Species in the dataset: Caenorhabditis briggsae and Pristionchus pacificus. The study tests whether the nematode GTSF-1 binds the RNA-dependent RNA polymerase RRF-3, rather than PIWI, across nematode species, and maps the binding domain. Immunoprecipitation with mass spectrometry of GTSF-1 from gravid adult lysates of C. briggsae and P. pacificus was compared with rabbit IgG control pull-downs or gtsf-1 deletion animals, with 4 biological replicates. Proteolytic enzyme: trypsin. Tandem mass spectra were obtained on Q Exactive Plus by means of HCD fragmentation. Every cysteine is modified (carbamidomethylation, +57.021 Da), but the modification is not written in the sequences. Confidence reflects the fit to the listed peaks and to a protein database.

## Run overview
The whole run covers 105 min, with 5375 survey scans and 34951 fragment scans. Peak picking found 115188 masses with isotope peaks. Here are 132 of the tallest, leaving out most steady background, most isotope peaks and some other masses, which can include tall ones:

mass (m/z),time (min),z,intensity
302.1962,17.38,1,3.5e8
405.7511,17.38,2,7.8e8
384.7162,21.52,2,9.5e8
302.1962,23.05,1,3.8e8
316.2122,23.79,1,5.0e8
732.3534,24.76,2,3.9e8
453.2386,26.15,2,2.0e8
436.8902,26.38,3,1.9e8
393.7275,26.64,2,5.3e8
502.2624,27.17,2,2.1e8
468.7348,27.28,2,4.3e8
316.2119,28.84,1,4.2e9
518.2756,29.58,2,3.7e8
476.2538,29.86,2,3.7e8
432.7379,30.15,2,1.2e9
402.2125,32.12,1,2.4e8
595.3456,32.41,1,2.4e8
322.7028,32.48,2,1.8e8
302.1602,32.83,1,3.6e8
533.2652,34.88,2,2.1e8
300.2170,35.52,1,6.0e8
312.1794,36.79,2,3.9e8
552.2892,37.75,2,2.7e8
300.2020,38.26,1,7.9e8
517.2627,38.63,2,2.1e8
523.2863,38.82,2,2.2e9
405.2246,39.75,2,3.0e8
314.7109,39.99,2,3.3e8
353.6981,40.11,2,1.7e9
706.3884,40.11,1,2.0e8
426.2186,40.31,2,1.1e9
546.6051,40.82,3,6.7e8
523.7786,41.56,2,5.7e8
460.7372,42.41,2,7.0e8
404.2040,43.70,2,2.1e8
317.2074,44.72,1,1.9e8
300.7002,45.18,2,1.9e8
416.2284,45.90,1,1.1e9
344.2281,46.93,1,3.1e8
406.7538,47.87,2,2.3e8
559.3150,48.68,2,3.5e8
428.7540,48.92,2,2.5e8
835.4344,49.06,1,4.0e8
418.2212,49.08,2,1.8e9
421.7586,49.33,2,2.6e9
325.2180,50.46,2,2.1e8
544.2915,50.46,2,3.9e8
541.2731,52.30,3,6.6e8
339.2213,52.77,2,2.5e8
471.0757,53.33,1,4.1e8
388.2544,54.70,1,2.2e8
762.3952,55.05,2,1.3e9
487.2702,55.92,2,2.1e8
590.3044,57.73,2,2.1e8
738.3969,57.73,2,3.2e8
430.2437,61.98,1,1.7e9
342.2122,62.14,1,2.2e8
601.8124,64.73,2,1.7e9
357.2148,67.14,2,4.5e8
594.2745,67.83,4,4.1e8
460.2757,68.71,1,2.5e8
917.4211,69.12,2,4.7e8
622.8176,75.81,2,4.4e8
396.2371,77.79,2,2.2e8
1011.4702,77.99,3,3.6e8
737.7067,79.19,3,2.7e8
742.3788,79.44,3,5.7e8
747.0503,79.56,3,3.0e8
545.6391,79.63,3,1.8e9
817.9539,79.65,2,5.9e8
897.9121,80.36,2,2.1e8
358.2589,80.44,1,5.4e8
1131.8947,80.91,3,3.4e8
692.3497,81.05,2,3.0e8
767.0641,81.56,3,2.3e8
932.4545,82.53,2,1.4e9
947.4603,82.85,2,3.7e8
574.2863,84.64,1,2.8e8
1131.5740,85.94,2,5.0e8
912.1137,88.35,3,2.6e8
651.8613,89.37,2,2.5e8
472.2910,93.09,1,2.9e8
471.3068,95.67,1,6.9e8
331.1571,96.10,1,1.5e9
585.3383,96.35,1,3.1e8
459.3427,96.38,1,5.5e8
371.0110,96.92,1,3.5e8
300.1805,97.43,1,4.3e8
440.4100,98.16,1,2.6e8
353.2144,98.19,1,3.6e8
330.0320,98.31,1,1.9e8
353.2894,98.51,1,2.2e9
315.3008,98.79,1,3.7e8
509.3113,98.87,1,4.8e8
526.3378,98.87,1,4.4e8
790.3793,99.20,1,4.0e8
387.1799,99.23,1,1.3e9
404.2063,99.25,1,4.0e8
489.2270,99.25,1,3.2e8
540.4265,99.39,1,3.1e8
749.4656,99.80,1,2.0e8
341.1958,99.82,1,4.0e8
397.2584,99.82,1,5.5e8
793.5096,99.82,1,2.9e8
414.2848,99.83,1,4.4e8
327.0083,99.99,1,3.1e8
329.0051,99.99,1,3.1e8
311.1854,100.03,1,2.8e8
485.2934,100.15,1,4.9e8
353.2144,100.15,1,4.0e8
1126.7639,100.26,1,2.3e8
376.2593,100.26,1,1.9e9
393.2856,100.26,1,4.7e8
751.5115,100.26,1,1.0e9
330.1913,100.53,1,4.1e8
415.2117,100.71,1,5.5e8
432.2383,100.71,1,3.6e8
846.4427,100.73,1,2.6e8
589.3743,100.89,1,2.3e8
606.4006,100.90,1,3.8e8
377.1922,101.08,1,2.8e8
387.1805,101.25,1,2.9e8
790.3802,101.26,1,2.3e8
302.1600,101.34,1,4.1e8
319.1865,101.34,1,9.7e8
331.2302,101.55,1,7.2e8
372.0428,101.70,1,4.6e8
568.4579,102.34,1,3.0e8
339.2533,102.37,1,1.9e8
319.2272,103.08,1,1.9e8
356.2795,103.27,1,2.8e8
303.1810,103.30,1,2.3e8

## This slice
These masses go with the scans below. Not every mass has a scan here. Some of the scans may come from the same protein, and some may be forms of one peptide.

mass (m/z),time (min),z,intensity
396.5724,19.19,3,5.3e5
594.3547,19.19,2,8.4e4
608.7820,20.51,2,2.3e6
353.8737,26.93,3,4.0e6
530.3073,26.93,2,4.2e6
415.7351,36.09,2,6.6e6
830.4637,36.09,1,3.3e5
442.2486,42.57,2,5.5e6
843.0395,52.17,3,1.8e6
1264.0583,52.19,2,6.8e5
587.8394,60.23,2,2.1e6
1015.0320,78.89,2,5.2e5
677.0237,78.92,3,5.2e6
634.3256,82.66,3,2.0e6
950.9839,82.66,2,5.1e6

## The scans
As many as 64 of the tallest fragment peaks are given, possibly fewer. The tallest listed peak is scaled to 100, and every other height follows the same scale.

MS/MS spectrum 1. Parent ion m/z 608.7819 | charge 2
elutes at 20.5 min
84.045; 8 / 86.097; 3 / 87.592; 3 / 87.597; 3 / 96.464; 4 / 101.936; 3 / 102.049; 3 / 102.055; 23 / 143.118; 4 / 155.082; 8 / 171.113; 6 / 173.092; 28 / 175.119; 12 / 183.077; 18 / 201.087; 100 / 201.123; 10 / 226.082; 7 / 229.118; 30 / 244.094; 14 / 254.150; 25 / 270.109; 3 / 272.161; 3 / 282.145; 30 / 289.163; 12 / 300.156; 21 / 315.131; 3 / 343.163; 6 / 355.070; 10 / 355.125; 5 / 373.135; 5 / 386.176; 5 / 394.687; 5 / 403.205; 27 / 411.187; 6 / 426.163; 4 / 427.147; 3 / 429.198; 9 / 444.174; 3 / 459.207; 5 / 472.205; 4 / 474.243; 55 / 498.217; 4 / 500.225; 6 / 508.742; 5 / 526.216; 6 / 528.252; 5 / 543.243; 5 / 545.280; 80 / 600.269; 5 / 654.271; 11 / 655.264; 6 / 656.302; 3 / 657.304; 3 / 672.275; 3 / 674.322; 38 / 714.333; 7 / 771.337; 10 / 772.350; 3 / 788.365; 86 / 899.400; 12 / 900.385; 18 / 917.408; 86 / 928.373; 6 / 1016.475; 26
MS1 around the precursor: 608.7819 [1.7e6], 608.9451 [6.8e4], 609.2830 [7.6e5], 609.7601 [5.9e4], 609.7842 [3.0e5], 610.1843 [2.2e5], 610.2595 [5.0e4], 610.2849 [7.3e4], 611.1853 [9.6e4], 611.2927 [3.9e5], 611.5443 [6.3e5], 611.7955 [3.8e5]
Proposed peptide: EAVENEAANNR
Conf.: almost certain
Peak labels:
84.045; 8 "imm E-H2O" / 86.097; 3 "?" / 87.592; 3 "?" / 87.597; 3 "?" / 96.464; 4 "?" / 101.936; 3 "?" / 102.049; 3 "?" / 102.055; 23 "a1" / 143.118; 4 "int AV-CO" / 155.082; 8 "?" / 171.113; 6 "int AV" / 173.092; 28 "a2" / 175.119; 12 "y1" / 183.077; 18 "b2-H2O" / 201.087; 100 "b2" / 201.123; 10 "int VE-CO" / 226.082; 7 "int EN-H2O" / 229.118; 30 "int VE" / 244.094; 14 "int EN" / 254.150; 25 "?" / 270.109; 3 "?" / 272.161; 3 "a3" / 282.145; 30 "b3-H2O" / 289.163; 12 "y2" / 300.156; 21 "b3" / 315.131; 3 "int NEA" / 343.163; 6 "int VEN" / 355.070; 10 "?" / 355.125; 5 "int ENE-H2O" / 373.135; 5 "int ENE" / 386.176; 5 "y3-NH3" / 394.687; 5 "y7²⁺" / 403.205; 27 "y3" / 411.187; 6 "b4-H2O" / 426.163; 4 "?" / 427.147; 3 "?" / 429.198; 9 "b4" / 444.174; 3 "int ENEA" / 459.207; 5 "y8²⁺" / 472.205; 4 "int VENE" / 474.243; 55 "y4" / 498.217; 4 "?" / 500.225; 6 "y9-NH3²⁺" / 508.742; 5 "y9²⁺" / 526.216; 6 "b5-NH3" / 528.252; 5 "y5-NH3" / 543.243; 5 "b5" / 545.280; 80 "y5" / 600.269; 5 "prec-NH3²⁺" / 654.271; 11 "b6-H2O" / 655.264; 6 "b6-NH3" / 656.302; 3 "?" / 657.304; 3 "?" / 672.275; 3 "?" / 674.322; 38 "y6" / 714.333; 7 "?" / 771.337; 10 "y7-NH3" / 772.350; 3 "?" / 788.365; 86 "y7" / 899.400; 12 "y8-H2O" / 900.385; 18 "y8-NH3" / 917.408; 86 "y8" / 928.373; 6 "?" / 1016.475; 26 "y9"

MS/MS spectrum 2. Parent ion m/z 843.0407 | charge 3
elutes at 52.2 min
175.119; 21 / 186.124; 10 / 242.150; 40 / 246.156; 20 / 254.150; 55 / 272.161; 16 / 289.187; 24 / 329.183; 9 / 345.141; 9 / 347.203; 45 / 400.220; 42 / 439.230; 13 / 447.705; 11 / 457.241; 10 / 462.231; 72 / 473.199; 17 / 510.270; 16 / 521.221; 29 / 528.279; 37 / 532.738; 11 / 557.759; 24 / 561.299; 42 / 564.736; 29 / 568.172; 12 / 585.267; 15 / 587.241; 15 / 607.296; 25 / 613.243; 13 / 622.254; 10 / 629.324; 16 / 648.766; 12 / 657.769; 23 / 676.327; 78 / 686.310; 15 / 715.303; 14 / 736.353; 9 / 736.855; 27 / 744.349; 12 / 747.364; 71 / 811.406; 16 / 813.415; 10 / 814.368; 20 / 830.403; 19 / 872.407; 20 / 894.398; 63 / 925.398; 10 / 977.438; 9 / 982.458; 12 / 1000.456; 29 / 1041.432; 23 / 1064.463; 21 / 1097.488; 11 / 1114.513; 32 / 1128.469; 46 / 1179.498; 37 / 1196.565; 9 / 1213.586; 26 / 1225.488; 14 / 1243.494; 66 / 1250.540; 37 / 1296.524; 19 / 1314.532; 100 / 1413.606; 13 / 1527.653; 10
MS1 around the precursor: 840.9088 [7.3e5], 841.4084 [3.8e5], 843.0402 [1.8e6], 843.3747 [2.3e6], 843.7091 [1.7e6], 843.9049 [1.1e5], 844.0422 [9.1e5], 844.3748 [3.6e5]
Proposed peptide: ASLQGATDQQNVADSM[Oxidation]M[Oxidation]ADVDTAR
Conf.: almost certain
Peak labels:
175.119; 21 "y1" / 186.124; 10 "?" / 242.150; 40 "int LQ" / 246.156; 20 "y2" / 254.150; 55 "b3-H2O" / 272.161; 16 "b3" / 289.187; 24 "?" / 329.183; 9 "int SLQ" / 345.141; 9 "int TDQ" / 347.203; 45 "y3" / 400.220; 42 "b4" / 439.230; 13 "b5-H2O" / 447.705; 11 "y8²⁺" / 457.241; 10 "b5" / 462.231; 72 "y4" / 473.199; 17 "int TDQQ" / 510.270; 16 "b6-H2O" / 521.221; 29 "y9²⁺" / 528.279; 37 "b6" / 532.738; 11 "y10-CH4SO²⁺" / 557.759; 24 "?" / 561.299; 42 "y5" / 564.736; 29 "y10²⁺" / 568.172; 12 "?" / 585.267; 15 "?" / 587.241; 15 "?" / 607.296; 25 "?" / 613.243; 13 "y11-H2O²⁺" / 622.254; 10 "y11²⁺" / 629.324; 16 "b7" / 648.766; 12 "y12-H2O²⁺" / 657.769; 23 "y12²⁺" / 676.327; 78 "y6" / 686.310; 15 "?" / 715.303; 14 "?" / 736.353; 9 "?" / 736.855; 27 "?" / 744.349; 12 "b8" / 747.364; 71 "y7" / 811.406; 16 "?" / 813.415; 10 "?" / 814.368; 20 "?" / 830.403; 19 "y8-CH4SO" / 872.407; 20 "b9" / 894.398; 63 "y8" / 925.398; 10 "?" / 977.438; 9 "y9-CH4SO" / 982.458; 12 "b10-H2O" / 1000.456; 29 "?" / 1041.432; 23 "y9" / 1064.463; 21 "y10-CH4SO" / 1097.488; 11 "b11-NH3" / 1114.513; 32 "b11" / 1128.469; 46 "y10" / 1179.498; 37 "y11-CH4SO" / 1196.565; 9 "b12-NH3" / 1213.586; 26 "b12" / 1225.488; 14 "y11-H2O" / 1243.494; 66 "y11" / 1250.540; 37 "y12-CH4SO" / 1296.524; 19 "y12-H2O" / 1314.532; 100 "y12" / 1413.606; 13 "y13" / 1527.653; 10 "y14"

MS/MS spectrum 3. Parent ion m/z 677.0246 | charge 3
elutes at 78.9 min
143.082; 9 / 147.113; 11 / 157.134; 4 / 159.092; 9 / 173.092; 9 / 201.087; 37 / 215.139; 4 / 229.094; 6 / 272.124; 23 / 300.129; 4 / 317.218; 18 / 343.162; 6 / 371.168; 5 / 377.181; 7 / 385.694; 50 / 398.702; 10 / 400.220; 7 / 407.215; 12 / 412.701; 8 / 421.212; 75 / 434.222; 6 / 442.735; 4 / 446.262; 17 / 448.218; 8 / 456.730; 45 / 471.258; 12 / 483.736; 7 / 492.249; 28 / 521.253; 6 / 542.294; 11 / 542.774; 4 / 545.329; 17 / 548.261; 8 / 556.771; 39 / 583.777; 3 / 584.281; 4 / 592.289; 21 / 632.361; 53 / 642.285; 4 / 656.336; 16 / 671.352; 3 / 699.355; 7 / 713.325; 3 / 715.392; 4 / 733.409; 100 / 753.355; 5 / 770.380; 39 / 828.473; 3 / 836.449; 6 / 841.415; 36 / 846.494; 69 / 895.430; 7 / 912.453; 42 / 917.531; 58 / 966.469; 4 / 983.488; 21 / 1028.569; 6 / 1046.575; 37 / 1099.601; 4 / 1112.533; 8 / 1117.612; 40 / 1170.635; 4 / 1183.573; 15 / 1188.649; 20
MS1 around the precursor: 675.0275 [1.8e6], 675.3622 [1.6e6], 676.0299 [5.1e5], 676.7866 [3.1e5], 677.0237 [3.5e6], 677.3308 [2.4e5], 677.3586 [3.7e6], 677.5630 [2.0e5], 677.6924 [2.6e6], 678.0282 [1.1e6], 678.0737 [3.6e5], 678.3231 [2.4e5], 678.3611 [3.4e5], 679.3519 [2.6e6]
Proposed peptide: KAAEAANNAAAEALTSVEGLK
Conf.: almost certain
Peak labels:
143.082; 9 "int AA" / 147.113; 11 "y1" / 157.134; 4 "?" / 159.092; 9 "?" / 173.092; 9 "int AE-CO" / 201.087; 37 "int AE" / 215.139; 4 "int LT" / 229.094; 6 "int NN" / 272.124; 23 "int AAE" / 300.129; 4 "int ANN" / 317.218; 18 "y3" / 343.162; 6 "int AAEA" / 371.168; 5 "int AANN" / 377.181; 7 "b8-NH3²⁺" / 385.694; 50 "b8²⁺" / 398.702; 10 "?" / 400.220; 7 "b4" / 407.215; 12 "?" / 412.701; 8 "b9-NH3²⁺" / 421.212; 75 "b9²⁺" / 434.222; 6 "?" / 442.735; 4 "?" / 446.262; 17 "y4" / 448.218; 8 "b10-NH3²⁺" / 456.730; 45 "b10²⁺" / 471.258; 12 "b5" / 483.736; 7 "b11-NH3²⁺" / 492.249; 28 "b11²⁺" / 521.253; 6 "?" / 542.294; 11 "b6" / 542.774; 4 "?" / 545.329; 17 "y5" / 548.261; 8 "b12-NH3²⁺" / 556.771; 39 "b12²⁺" / 583.777; 3 "b13-NH3²⁺" / 584.281; 4 "b13-NH3²⁺ isotope" / 592.289; 21 "b13²⁺" / 632.361; 53 "y6" / 642.285; 4 "?" / 656.336; 16 "b7" / 671.352; 3 "prec-NH3³⁺" / 699.355; 7 "b15²⁺" / 713.325; 3 "?" / 715.392; 4 "y7-H2O" / 733.409; 100 "y7" / 753.355; 5 "b8-NH3" / 770.380; 39 "b8" / 828.473; 3 "?" / 836.449; 6 "?" / 841.415; 36 "b9" / 846.494; 69 "y8" / 895.430; 7 "b10-NH3" / 912.453; 42 "b10" / 917.531; 58 "y9" / 966.469; 4 "b11-NH3" / 983.488; 21 "b11" / 1028.569; 6 "y10-H2O" / 1046.575; 37 "y10" / 1099.601; 4 "y11-H2O" / 1112.533; 8 "b12" / 1117.612; 40 "y11" / 1170.635; 4 "y12-H2O" / 1183.573; 15 "b13" / 1188.649; 20 "y12"

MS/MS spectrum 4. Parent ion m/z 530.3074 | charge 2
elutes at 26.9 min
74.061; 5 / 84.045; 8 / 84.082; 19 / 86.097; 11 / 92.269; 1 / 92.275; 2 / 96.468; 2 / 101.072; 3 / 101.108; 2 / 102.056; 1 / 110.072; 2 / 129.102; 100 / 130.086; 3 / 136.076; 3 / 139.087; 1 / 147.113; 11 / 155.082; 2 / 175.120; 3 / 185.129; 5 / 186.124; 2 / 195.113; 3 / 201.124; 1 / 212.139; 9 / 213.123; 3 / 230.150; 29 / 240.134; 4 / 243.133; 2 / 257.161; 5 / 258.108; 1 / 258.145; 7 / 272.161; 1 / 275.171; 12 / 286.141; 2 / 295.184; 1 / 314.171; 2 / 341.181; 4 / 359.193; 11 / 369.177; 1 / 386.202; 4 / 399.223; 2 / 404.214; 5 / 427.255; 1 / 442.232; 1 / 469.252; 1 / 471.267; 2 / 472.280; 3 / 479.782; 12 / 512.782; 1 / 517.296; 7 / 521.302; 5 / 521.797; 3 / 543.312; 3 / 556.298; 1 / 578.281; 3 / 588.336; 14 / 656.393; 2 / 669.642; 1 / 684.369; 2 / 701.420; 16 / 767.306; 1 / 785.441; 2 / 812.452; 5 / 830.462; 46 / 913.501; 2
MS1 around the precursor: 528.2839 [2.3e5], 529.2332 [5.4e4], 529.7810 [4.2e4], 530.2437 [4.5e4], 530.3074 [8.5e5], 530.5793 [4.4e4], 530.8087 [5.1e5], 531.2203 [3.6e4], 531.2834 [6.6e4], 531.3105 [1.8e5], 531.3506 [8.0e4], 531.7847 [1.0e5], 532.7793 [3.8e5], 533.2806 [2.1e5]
Proposed peptide: TKELALEQK
Conf.: almost certain
Peak labels:
74.061; 5 "a1" / 84.045; 8 "imm E-H2O" / 84.082; 19 "imm K-NH3" / 86.097; 11 "imm L/I" / 92.269; 1 "?" / 92.275; 2 "?" / 96.468; 2 "?" / 101.072; 3 "imm Q" / 101.108; 2 "imm K" / 102.056; 1 "imm E" / 110.072; 2 "?" / 129.102; 100 "y1-H2O" / 130.086; 3 "y1-NH3" / 136.076; 3 "?" / 139.087; 1 "?" / 147.113; 11 "y1" / 155.082; 2 "?" / 175.120; 3 "?" / 185.129; 5 "int LA" / 186.124; 2 "?" / 195.113; 3 "?" / 201.124; 1 "?" / 212.139; 9 "b2-H2O" / 213.123; 3 "b2-NH3" / 230.150; 29 "b2" / 240.134; 4 "?" / 243.133; 2 "int EL" / 257.161; 5 "y2-H2O" / 258.108; 1 "int EQ" / 258.145; 7 "y2-NH3" / 272.161; 1 "b5²⁺" / 275.171; 12 "y2" / 286.141; 2 "?" / 295.184; 1 "?" / 314.171; 2 "int ELA" / 341.181; 4 "b3-H2O" / 359.193; 11 "b3" / 369.177; 1 "?" / 386.202; 4 "y3-H2O" / 399.223; 2 "?" / 404.214; 5 "y3" / 427.255; 1 "int ELAL" / 442.232; 1 "int ALEQ" / 469.252; 1 "?" / 471.267; 2 "y8-NH3²⁺" / 472.280; 3 "b4" / 479.782; 12 "y8²⁺" / 512.782; 1 "?" / 517.296; 7 "y4" / 521.302; 5 "prec-H2O²⁺" / 521.797; 3 "prec-NH3²⁺" / 543.312; 3 "b5" / 556.298; 1 "?" / 578.281; 3 "?" / 588.336; 14 "y5" / 656.393; 2 "b6" / 669.642; 1 "?" / 684.369; 2 "?" / 701.420; 16 "y6" / 767.306; 1 "?" / 785.441; 2 "b7" / 812.452; 5 "y7-H2O" / 830.462; 46 "y7" / 913.501; 2 "b8"

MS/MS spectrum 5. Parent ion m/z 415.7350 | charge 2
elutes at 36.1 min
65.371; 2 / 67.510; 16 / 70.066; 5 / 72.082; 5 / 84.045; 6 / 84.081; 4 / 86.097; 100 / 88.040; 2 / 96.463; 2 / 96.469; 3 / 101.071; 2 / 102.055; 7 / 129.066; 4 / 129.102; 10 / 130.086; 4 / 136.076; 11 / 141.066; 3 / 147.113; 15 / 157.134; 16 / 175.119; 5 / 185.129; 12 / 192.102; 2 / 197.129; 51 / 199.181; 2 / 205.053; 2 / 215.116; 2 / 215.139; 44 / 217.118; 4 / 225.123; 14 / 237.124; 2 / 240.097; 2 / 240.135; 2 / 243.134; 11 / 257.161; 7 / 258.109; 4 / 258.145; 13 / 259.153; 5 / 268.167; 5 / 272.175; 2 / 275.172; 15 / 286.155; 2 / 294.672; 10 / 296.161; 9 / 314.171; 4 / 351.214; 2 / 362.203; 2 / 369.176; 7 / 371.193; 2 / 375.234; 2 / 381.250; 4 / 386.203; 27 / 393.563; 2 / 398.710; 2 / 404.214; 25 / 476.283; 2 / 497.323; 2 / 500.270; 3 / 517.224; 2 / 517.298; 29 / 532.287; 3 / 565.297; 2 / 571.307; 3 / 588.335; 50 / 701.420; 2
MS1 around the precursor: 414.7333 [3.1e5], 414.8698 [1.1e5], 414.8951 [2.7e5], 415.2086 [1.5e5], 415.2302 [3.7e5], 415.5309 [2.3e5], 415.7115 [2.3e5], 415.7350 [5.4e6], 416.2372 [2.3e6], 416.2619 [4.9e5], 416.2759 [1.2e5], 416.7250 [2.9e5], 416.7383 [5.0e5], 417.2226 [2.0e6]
Relative to scan 4, this peptide measures about 229.14 Da lighter. Shared peaks include that scan's y1, y2, y3, y4, y5 and y6. Shifted by that mass: scan 4's b4 to 243.13 (b2 here), b5 to 314.17 (b3 here).
Proposed peptide: ELALEQK
Conf.: highly likely
Peak labels:
65.371; 2 "?" / 67.510; 16 "?" / 70.066; 5 "?" / 72.082; 5 "?" / 84.045; 6 "imm E-H2O" / 84.081; 4 "imm K-NH3" / 86.097; 100 "imm L/I" / 88.040; 2 "?" / 96.463; 2 "?" / 96.469; 3 "?" / 101.071; 2 "imm Q" / 102.055; 7 "a1" / 129.066; 4 "?" / 129.102; 10 "y1-H2O" / 130.086; 4 "y1-NH3" / 136.076; 11 "?" / 141.066; 3 "?" / 147.113; 15 "y1" / 157.134; 16 "int LA-CO" / 175.119; 5 "?" / 185.129; 12 "int LA" / 192.102; 2 "?" / 197.129; 51 "?" / 199.181; 2 "?" / 205.053; 2 "?" / 215.116; 2 "?" / 215.139; 44 "a2" / 217.118; 4 "?" / 225.123; 14 "b2-H2O" / 237.124; 2 "?" / 240.097; 2 "int EQ-H2O" / 240.135; 2 "?" / 243.134; 11 "b2" / 257.161; 7 "y2-H2O" / 258.109; 4 "int EQ" / 258.145; 13 "y2-NH3" / 259.153; 5 "y4²⁺" / 268.167; 5 "?" / 272.175; 2 "?" / 275.172; 15 "y2" / 286.155; 2 "y5-NH3²⁺" / 294.672; 10 "y5²⁺" / 296.161; 9 "b3-H2O" / 314.171; 4 "b3" / 351.214; 2 "y6²⁺" / 362.203; 2 "?" / 369.176; 7 "?" / 371.193; 2 "int LEQ" / 375.234; 2 "?" / 381.250; 4 "?" / 386.203; 27 "y3-H2O" / 393.563; 2 "?" / 398.710; 2 "?" / 404.214; 25 "y3" / 476.283; 2 "?" / 497.323; 2 "?" / 500.270; 3 "y4-NH3" / 517.224; 2 "?" / 517.298; 29 "y4" / 532.287; 3 "?" / 565.297; 2 "?" / 571.307; 3 "y5-NH3" / 588.335; 50 "y5" / 701.420; 2 "y6"

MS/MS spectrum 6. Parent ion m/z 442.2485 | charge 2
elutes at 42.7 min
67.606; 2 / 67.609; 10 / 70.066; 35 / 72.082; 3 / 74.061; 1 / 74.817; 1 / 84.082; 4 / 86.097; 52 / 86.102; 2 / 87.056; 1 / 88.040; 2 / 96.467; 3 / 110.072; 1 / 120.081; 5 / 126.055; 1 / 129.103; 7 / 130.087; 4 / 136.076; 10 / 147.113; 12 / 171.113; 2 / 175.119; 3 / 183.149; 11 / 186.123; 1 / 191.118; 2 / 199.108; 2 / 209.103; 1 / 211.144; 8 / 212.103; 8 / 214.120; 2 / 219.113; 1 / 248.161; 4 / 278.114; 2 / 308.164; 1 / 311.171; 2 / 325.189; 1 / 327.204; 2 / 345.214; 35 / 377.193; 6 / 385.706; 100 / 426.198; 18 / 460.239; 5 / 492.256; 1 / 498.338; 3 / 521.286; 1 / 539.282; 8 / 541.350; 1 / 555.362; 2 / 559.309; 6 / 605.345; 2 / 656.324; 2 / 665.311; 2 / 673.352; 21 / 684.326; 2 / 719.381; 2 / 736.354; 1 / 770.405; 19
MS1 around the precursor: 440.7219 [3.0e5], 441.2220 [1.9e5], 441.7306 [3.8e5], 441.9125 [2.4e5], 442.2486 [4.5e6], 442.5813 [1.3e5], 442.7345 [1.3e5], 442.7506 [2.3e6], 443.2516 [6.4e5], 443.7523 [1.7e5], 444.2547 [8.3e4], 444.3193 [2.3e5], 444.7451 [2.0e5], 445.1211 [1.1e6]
Proposed peptide: LPNVDPTK
Conf.: almost certain
Peak labels:
67.606; 2 "?" / 67.609; 10 "?" / 70.066; 35 "imm P" / 72.082; 3 "imm V" / 74.061; 1 "imm T" / 74.817; 1 "?" / 84.082; 4 "imm K-NH3" / 86.097; 52 "imm L/I" / 86.102; 2 "?" / 87.056; 1 "imm N" / 88.040; 2 "imm D" / 96.467; 3 "?" / 110.072; 1 "?" / 120.081; 5 "?" / 126.055; 1 "?" / 129.103; 7 "y1-H2O" / 130.087; 4 "y1-NH3" / 136.076; 10 "?" / 147.113; 12 "y1" / 171.113; 2 "int PT-CO" / 175.119; 3 "?" / 183.149; 11 "a2" / 186.123; 1 "int NV-CO" / 191.118; 2 "?" / 199.108; 2 "int PT" / 209.103; 1 "?" / 211.144; 8 "b2" / 212.103; 8 "int PN" / 214.120; 2 "int NV" / 219.113; 1 "?" / 248.161; 4 "y2" / 278.114; 2 "?" / 308.164; 1 "b3-NH3" / 311.171; 2 "int PNV" / 325.189; 1 "b3" / 327.204; 2 "y3-H2O" / 345.214; 35 "y3" / 377.193; 6 "y7-NH3²⁺" / 385.706; 100 "y7²⁺" / 426.198; 18 "int PNVD" / 460.239; 5 "y4" / 492.256; 1 "?" / 498.338; 3 "?" / 521.286; 1 "?" / 539.282; 8 "b5" / 541.350; 1 "?" / 555.362; 2 "?" / 559.309; 6 "y5" / 605.345; 2 "?" / 656.324; 2 "y6-NH3" / 665.311; 2 "?" / 673.352; 21 "y6" / 684.326; 2 "?" / 719.381; 2 "?" / 736.354; 1 "?" / 770.405; 19 "y7"

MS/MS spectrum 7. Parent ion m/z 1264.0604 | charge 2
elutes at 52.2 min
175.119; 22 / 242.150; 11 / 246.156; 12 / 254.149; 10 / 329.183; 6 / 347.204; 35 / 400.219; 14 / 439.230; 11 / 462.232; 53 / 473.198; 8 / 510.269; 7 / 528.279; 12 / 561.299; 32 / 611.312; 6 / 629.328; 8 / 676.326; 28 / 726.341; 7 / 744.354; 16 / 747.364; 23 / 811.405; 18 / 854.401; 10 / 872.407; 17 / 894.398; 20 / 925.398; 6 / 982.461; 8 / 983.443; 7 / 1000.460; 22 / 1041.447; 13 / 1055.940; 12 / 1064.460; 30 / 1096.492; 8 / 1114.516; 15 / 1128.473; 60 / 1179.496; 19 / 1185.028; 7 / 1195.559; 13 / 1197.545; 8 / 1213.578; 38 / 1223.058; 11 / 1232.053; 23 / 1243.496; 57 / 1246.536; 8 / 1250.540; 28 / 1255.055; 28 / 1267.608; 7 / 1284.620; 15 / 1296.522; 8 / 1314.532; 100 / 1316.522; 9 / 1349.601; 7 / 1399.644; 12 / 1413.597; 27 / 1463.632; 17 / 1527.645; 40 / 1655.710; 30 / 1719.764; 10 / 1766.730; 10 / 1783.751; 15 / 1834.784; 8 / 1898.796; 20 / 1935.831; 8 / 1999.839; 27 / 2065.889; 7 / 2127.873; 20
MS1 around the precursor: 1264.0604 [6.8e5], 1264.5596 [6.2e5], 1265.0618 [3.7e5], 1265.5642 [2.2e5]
Same neutral mass as scan 2, at another charge and at about the same time. The peaks in common include that scan's y7, y8, y9, y10, y11, y12, y13 and y14.
Proposed peptide: ASLQGATDQQNVADSM[Oxidation]M[Oxidation]ADVDTAR
Conf.: almost certain
Peak labels:
175.119; 22 "y1" / 242.150; 11 "int LQ" / 246.156; 12 "y2" / 254.149; 10 "b3-H2O" / 329.183; 6 "int SLQ" / 347.204; 35 "y3" / 400.219; 14 "b4" / 439.230; 11 "b5-H2O" / 462.232; 53 "y4" / 473.198; 8 "int TDQQ" / 510.269; 7 "b6-H2O" / 528.279; 12 "b6" / 561.299; 32 "y5" / 611.312; 6 "b7-H2O" / 629.328; 8 "b7" / 676.326; 28 "y6" / 726.341; 7 "b8-H2O" / 744.354; 16 "b8" / 747.364; 23 "y7" / 811.405; 18 "?" / 854.401; 10 "b9-H2O" / 872.407; 17 "b9" / 894.398; 20 "y8" / 925.398; 6 "?" / 982.461; 8 "b10-H2O" / 983.443; 7 "b10-NH3" / 1000.460; 22 "b10" / 1041.447; 13 "y9" / 1055.940; 12 "y20-NH3²⁺" / 1064.460; 30 "y20²⁺" / 1096.492; 8 "b11-H2O" / 1114.516; 15 "b11" / 1128.473; 60 "y10" / 1179.496; 19 "y11-CH4SO" / 1185.028; 7 "y22²⁺" / 1195.559; 13 "b12-H2O" / 1197.545; 8 "?" / 1213.578; 38 "b12" / 1223.058; 11 "?" / 1232.053; 23 "prec-CH4SO²⁺" / 1243.496; 57 "y11" / 1246.536; 8 "?" / 1250.540; 28 "y12-CH4SO" / 1255.055; 28 "prec-H2O²⁺" / 1267.608; 7 "b13-NH3" / 1284.620; 15 "b13" / 1296.522; 8 "y12-H2O" / 1314.532; 100 "y12" / 1316.522; 9 "?" / 1349.601; 7 "y13-CH4SO" / 1399.644; 12 "b14" / 1413.597; 27 "y13" / 1463.632; 17 "?" / 1527.645; 40 "y14" / 1655.710; 30 "y15" / 1719.764; 10 "y16-CH4SO" / 1766.730; 10 "y16-NH3" / 1783.751; 15 "y16" / 1834.784; 8 "b18-NH3" / 1898.796; 20 "y17" / 1935.831; 8 "y18-CH4SO" / 1999.839; 27 "y18" / 2065.889; 7 "b20" / 2127.873; 20 "y20"

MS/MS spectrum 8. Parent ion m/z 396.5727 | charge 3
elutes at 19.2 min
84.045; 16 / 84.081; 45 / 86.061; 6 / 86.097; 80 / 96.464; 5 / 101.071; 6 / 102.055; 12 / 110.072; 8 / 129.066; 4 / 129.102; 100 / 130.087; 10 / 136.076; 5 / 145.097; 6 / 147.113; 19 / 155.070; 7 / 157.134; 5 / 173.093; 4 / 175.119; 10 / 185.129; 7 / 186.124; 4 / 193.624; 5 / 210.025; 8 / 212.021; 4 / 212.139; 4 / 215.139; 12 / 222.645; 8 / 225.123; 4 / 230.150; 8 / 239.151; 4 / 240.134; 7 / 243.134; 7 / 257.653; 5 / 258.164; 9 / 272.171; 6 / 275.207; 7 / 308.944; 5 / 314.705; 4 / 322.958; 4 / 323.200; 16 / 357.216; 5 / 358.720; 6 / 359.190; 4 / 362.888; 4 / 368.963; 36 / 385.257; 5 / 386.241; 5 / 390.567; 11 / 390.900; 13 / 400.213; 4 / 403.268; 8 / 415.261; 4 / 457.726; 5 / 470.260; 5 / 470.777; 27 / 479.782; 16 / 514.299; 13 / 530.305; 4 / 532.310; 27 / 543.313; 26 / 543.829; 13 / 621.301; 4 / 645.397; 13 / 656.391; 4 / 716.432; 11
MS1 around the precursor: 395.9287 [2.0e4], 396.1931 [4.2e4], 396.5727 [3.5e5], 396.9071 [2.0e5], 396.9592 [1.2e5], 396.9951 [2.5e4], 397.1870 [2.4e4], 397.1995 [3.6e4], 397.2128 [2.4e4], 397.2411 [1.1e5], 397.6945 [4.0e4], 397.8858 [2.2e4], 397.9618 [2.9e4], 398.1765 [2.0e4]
Compared with scan 4, this peptide measures about 128.10 Da heavier. The peaks in common include scan 4's b2, b3, b5, b6 and y1. Shifted by that mass, divided by the ion's charge: that scan's y2 to 403.27 (y3 here), y3 to 532.31 (y4 here), y4 to 645.40 (y5 here), y5 to 716.43 (y6 here), y8²⁺ to 543.83 (y9²⁺ here).
Proposed peptide: TKELALEQKK
Conf.: almost certain
Peak labels:
84.045; 16 "imm E-H2O" / 84.081; 45 "imm K-NH3" / 86.061; 6 "?" / 86.097; 80 "imm L/I" / 96.464; 5 "?" / 101.071; 6 "imm Q" / 102.055; 12 "imm E" / 110.072; 8 "?" / 129.066; 4 "?" / 129.102; 100 "y1-H2O" / 130.087; 10 "y1-NH3" / 136.076; 5 "?" / 145.097; 6 "?" / 147.113; 19 "y1" / 155.070; 7 "?" / 157.134; 5 "int LA-CO" / 173.093; 4 "?" / 175.119; 10 "?" / 185.129; 7 "int LA" / 186.124; 4 "?" / 193.624; 5 "y3-NH3²⁺" / 210.025; 8 "?" / 212.021; 4 "?" / 212.139; 4 "b2-H2O" / 215.139; 12 "int EL-CO" / 222.645; 8 "?" / 225.123; 4 "int EL-H2O" / 230.150; 8 "b2" / 239.151; 4 "?" / 240.134; 7 "?" / 243.134; 7 "int EL" / 257.653; 5 "y4-H2O²⁺" / 258.164; 9 "?" / 272.171; 6 "?" / 275.207; 7 "y2" / 308.944; 5 "?" / 314.705; 4 "?" / 322.958; 4 "?" / 323.200; 16 "y5²⁺" / 357.216; 5 "?" / 358.720; 6 "y6²⁺" / 359.190; 4 "b3" / 362.888; 4 "y9³⁺" / 368.963; 36 "?" / 385.257; 5 "y3-H2O" / 386.241; 5 "y3-NH3" / 390.567; 11 "prec-H2O³⁺" / 390.900; 13 "prec-NH3³⁺" / 400.213; 4 "?" / 403.268; 8 "y3" / 415.261; 4 "y7²⁺" / 457.726; 5 "?" / 470.260; 5 "?" / 470.777; 27 "y8-H2O²⁺" / 479.782; 16 "y8²⁺" / 514.299; 13 "y4-H2O" / 530.305; 4 "?" / 532.310; 27 "y4" / 543.313; 26 "b5" / 543.829; 13 "y9²⁺" / 621.301; 4 "?" / 645.397; 13 "y5" / 656.391; 4 "b6" / 716.432; 11 "y6"

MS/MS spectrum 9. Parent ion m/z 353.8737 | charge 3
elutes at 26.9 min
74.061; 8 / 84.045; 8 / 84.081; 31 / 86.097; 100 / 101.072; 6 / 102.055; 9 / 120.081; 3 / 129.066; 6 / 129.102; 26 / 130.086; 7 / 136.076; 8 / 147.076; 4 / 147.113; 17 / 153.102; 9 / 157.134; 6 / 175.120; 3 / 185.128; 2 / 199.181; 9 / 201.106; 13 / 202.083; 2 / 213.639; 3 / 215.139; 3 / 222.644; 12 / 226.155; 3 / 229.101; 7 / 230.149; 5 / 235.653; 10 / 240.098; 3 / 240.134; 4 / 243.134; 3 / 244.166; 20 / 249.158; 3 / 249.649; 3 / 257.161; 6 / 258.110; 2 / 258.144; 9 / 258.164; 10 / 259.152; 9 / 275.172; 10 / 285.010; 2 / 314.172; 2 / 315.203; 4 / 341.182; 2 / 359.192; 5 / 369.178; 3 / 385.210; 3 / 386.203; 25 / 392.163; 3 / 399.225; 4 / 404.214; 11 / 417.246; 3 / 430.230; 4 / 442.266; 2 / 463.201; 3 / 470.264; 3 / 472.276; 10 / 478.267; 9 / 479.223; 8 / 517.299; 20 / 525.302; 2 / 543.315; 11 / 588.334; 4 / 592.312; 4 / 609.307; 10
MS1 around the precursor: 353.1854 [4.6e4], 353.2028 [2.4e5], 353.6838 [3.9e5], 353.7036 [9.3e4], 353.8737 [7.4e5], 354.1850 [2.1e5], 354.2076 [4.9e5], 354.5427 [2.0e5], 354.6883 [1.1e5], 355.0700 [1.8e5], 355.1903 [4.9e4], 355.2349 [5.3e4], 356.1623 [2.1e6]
The same neutral mass as scan 4, at another charge and at about the same time. The peaks in common include that scan's b3, b4, b5, y1, y2, y3, y4 and y5.
Proposed peptide: TKELALEQK
Conf.: almost certain
Peak labels:
74.061; 8 "y1²⁺" / 84.045; 8 "imm E-H2O" / 84.081; 31 "imm K-NH3" / 86.097; 100 "imm L/I" / 101.072; 6 "imm Q" / 102.055; 9 "imm E" / 120.081; 3 "?" / 129.066; 6 "?" / 129.102; 26 "y1-H2O" / 130.086; 7 "y1-NH3" / 136.076; 8 "?" / 147.076; 4 "?" / 147.113; 17 "y1" / 153.102; 9 "?" / 157.134; 6 "int LA-CO" / 175.120; 3 "?" / 185.128; 2 "int LA" / 199.181; 9 "?" / 201.106; 13 "?" / 202.083; 2 "?" / 213.639; 3 "?" / 215.139; 3 "int EL-CO" / 222.644; 12 "?" / 226.155; 3 "?" / 229.101; 7 "?" / 230.149; 5 "b2" / 235.653; 10 "?" / 240.098; 3 "int EQ-H2O" / 240.134; 4 "?" / 243.134; 3 "int EL" / 244.166; 20 "?" / 249.158; 3 "?" / 249.649; 3 "?" / 257.161; 6 "y2-H2O" / 258.110; 2 "int EQ" / 258.144; 9 "y2-NH3" / 258.164; 10 "?" / 259.152; 9 "y4²⁺" / 275.172; 10 "y2" / 285.010; 2 "?" / 314.172; 2 "int ELA" / 315.203; 4 "?" / 341.182; 2 "b3-H2O" / 359.192; 5 "b3" / 369.178; 3 "?" / 385.210; 3 "?" / 386.203; 25 "y3-H2O" / 392.163; 3 "?" / 399.225; 4 "?" / 404.214; 11 "y3" / 417.246; 3 "?" / 430.230; 4 "?" / 442.266; 2 "int KELA" / 463.201; 3 "?" / 470.264; 3 "?" / 472.276; 10 "b4" / 478.267; 9 "?" / 479.223; 8 "?" / 517.299; 20 "y4" / 525.302; 2 "b5-H2O" / 543.315; 11 "b5" / 588.334; 4 "y5" / 592.312; 4 "?" / 609.307; 10 "?"

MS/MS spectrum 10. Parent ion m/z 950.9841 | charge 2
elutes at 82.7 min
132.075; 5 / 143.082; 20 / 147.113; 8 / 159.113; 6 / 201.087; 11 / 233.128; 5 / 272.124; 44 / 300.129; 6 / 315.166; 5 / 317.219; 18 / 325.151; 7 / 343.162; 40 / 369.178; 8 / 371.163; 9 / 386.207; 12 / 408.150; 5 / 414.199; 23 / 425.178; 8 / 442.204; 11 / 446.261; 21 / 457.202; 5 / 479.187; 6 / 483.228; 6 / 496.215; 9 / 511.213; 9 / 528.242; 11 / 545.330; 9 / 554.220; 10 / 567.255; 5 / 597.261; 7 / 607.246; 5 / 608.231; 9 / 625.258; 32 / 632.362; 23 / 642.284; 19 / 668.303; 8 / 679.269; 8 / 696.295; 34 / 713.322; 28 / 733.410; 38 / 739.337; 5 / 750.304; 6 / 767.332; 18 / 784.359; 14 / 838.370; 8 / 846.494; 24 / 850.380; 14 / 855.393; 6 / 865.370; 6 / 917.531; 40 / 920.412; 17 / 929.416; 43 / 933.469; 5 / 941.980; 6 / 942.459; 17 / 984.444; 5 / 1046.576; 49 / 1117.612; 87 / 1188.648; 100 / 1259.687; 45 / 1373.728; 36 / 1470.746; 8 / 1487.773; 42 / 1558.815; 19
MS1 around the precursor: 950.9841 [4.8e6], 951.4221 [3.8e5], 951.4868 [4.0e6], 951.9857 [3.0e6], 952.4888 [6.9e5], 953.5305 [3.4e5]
Compared with scan 3, this peptide measures about 128.10 Da lighter. Shared peaks include scan 3's y5, y6, y7, y8, y9, y10, y11 and y12. Shifted by that mass: that scan's b4 to 272.12 (b3 here), b5 to 343.16 (b4 here), b6 to 414.20 (b5 here), b7 to 528.24 (b6 here), b8 to 642.28 (b7 here).
Proposed peptide: AAEAANNAAAEALTSVEGLK
Conf.: almost certain
Peak labels:
132.075; 5 "?" / 143.082; 20 "b2" / 147.113; 8 "y1" / 159.113; 6 "?" / 201.087; 11 "int AE" / 233.128; 5 "?" / 272.124; 44 "b3" / 300.129; 6 "int ANN" / 315.166; 5 "a4" / 317.219; 18 "y3" / 325.151; 7 "b4-H2O" / 343.162; 40 "b4" / 369.178; 8 "?" / 371.163; 9 "?" / 386.207; 12 "?" / 408.150; 5 "?" / 414.199; 23 "b5" / 425.178; 8 "?" / 442.204; 11 "?" / 446.261; 21 "y4" / 457.202; 5 "?" / 479.187; 6 "?" / 483.228; 6 "?" / 496.215; 9 "?" / 511.213; 9 "b6-NH3" / 528.242; 11 "b6" / 545.330; 9 "y5" / 554.220; 10 "?" / 567.255; 5 "?" / 597.261; 7 "?" / 607.246; 5 "?" / 608.231; 9 "?" / 625.258; 32 "b7-NH3" / 632.362; 23 "y6" / 642.284; 19 "b7" / 668.303; 8 "?" / 679.269; 8 "?" / 696.295; 34 "b8-NH3" / 713.322; 28 "b8" / 733.410; 38 "y7" / 739.337; 5 "?" / 750.304; 6 "?" / 767.332; 18 "b9-NH3" / 784.359; 14 "b9" / 838.370; 8 "b10-NH3" / 846.494; 24 "y8" / 850.380; 14 "?" / 855.393; 6 "b10" / 865.370; 6 "?" / 917.531; 40 "y9" / 920.412; 17 "?" / 929.416; 43 "?" / 933.469; 5 "?" / 941.980; 6 "prec-H2O²⁺" / 942.459; 17 "?" / 984.444; 5 "b11" / 1046.576; 49 "y10" / 1117.612; 87 "y11" / 1188.648; 100 "y12" / 1259.687; 45 "y13" / 1373.728; 36 "y14" / 1470.746; 8 "y15-NH3" / 1487.773; 42 "y15" / 1558.815; 19 "y16"

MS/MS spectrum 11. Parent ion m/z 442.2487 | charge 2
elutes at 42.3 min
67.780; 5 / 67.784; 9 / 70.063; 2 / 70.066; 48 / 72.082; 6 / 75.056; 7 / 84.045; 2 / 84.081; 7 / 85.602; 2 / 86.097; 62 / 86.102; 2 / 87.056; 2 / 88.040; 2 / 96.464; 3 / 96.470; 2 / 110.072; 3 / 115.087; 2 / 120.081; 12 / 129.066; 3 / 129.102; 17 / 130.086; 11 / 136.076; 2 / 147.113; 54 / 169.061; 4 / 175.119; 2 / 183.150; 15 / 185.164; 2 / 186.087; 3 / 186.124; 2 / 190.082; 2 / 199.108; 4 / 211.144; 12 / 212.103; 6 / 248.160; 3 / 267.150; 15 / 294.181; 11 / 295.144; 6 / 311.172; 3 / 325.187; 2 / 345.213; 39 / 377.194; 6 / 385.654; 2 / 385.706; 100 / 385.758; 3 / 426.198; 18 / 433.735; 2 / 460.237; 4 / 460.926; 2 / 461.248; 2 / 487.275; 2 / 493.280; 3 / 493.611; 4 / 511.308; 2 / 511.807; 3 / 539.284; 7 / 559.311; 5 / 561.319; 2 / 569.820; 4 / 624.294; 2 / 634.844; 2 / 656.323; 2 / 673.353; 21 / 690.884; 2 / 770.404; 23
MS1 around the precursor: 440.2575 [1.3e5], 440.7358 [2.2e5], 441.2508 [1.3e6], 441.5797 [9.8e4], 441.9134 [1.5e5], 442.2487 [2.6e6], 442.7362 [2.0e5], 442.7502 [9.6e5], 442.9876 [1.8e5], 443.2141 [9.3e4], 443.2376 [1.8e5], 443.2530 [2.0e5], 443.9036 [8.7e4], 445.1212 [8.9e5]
Same precursor as scan 6 and at about the same time. Shared peaks include that scan's y1, y2, y3, y4, y5, y6, y7 and y7²⁺.
Proposed peptide: LPNVDPTK
Conf.: almost certain
Peak labels:
67.780; 5 "?" / 67.784; 9 "?" / 70.063; 2 "?" / 70.066; 48 "imm P" / 72.082; 6 "imm V" / 75.056; 7 "?" / 84.045; 2 "?" / 84.081; 7 "imm K-NH3" / 85.602; 2 "?" / 86.097; 62 "imm L/I" / 86.102; 2 "?" / 87.056; 2 "imm N" / 88.040; 2 "imm D" / 96.464; 3 "?" / 96.470; 2 "?" / 110.072; 3 "?" / 115.087; 2 "?" / 120.081; 12 "?" / 129.066; 3 "?" / 129.102; 17 "y1-H2O" / 130.086; 11 "y1-NH3" / 136.076; 2 "?" / 147.113; 54 "y1" / 169.061; 4 "?" / 175.119; 2 "?" / 183.150; 15 "a2" / 185.164; 2 "?" / 186.087; 3 "?" / 186.124; 2 "?" / 190.082; 2 "?" / 199.108; 4 "int PT" / 211.144; 12 "b2" / 212.103; 6 "int PN" / 248.160; 3 "y2" / 267.150; 15 "?" / 294.181; 11 "?" / 295.144; 6 "?" / 311.172; 3 "int PNV" / 325.187; 2 "b3" / 345.213; 39 "y3" / 377.194; 6 "y7-NH3²⁺" / 385.654; 2 "?" / 385.706; 100 "y7²⁺" / 385.758; 3 "?" / 426.198; 18 "int PNVD" / 433.735; 2 "prec-NH3²⁺" / 460.237; 4 "y4" / 460.926; 2 "?" / 461.248; 2 "?" / 487.275; 2 "?" / 493.280; 3 "?" / 493.611; 4 "?" / 511.308; 2 "?" / 511.807; 3 "?" / 539.284; 7 "b5" / 559.311; 5 "y5" / 561.319; 2 "?" / 569.820; 4 "?" / 624.294; 2 "?" / 634.844; 2 "?" / 656.323; 2 "y6-NH3" / 673.353; 21 "y6" / 690.884; 2 "?" / 770.404; 23 "y7"

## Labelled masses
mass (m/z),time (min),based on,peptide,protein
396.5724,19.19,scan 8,TKELALEQKK,Lam-2 (A0A2A6CR85)
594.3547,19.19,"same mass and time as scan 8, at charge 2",TKELALEQKK,Lam-2 (A0A2A6CR85)
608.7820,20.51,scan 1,EAVENEAANNR,Lam-2 (A0A2A6CR85)
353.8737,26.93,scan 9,TKELALEQK,Lam-2 (A0A2A6CR85)
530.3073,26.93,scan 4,TKELALEQK,Lam-2 (A0A2A6CR85)
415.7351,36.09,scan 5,ELALEQK,Lam-2 (A0A2A6CR85)
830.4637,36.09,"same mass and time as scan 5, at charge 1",ELALEQK,Lam-2 (A0A2A6CR85)
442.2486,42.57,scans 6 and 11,LPNVDPTK,Lam-2 (A0A2A6CR85)
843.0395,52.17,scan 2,ASLQGATDQQNVADSM[Oxidation]M[Oxidation]ADVDTAR,Lam-2 (A0A2A6CR85)
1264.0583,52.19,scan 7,ASLQGATDQQNVADSM[Oxidation]M[Oxidation]ADVDTAR,Lam-2 (A0A2A6CR85)
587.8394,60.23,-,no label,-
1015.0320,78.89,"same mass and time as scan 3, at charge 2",KAAEAANNAAAEALTSVEGLK,Lam-2 (A0A2A6CR85)
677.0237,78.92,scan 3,KAAEAANNAAAEALTSVEGLK,Lam-2 (A0A2A6CR85)
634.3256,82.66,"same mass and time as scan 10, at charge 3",AAEAANNAAAEALTSVEGLK,Lam-2 (A0A2A6CR85)
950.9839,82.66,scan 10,AAEAANNAAAEALTSVEGLK,Lam-2 (A0A2A6CR85)

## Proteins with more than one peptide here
- Scans 1, 2, 3, 4, 5, 6, 7, 8, 9, 10 and 11: 8 peptides of Lam-2 (WBGene00276112, A0A2A6CR85, Pristionchus pacificus). These scans cover residues 1267-1304, 1321-1331 and 1346-1369 of its 1614 residues.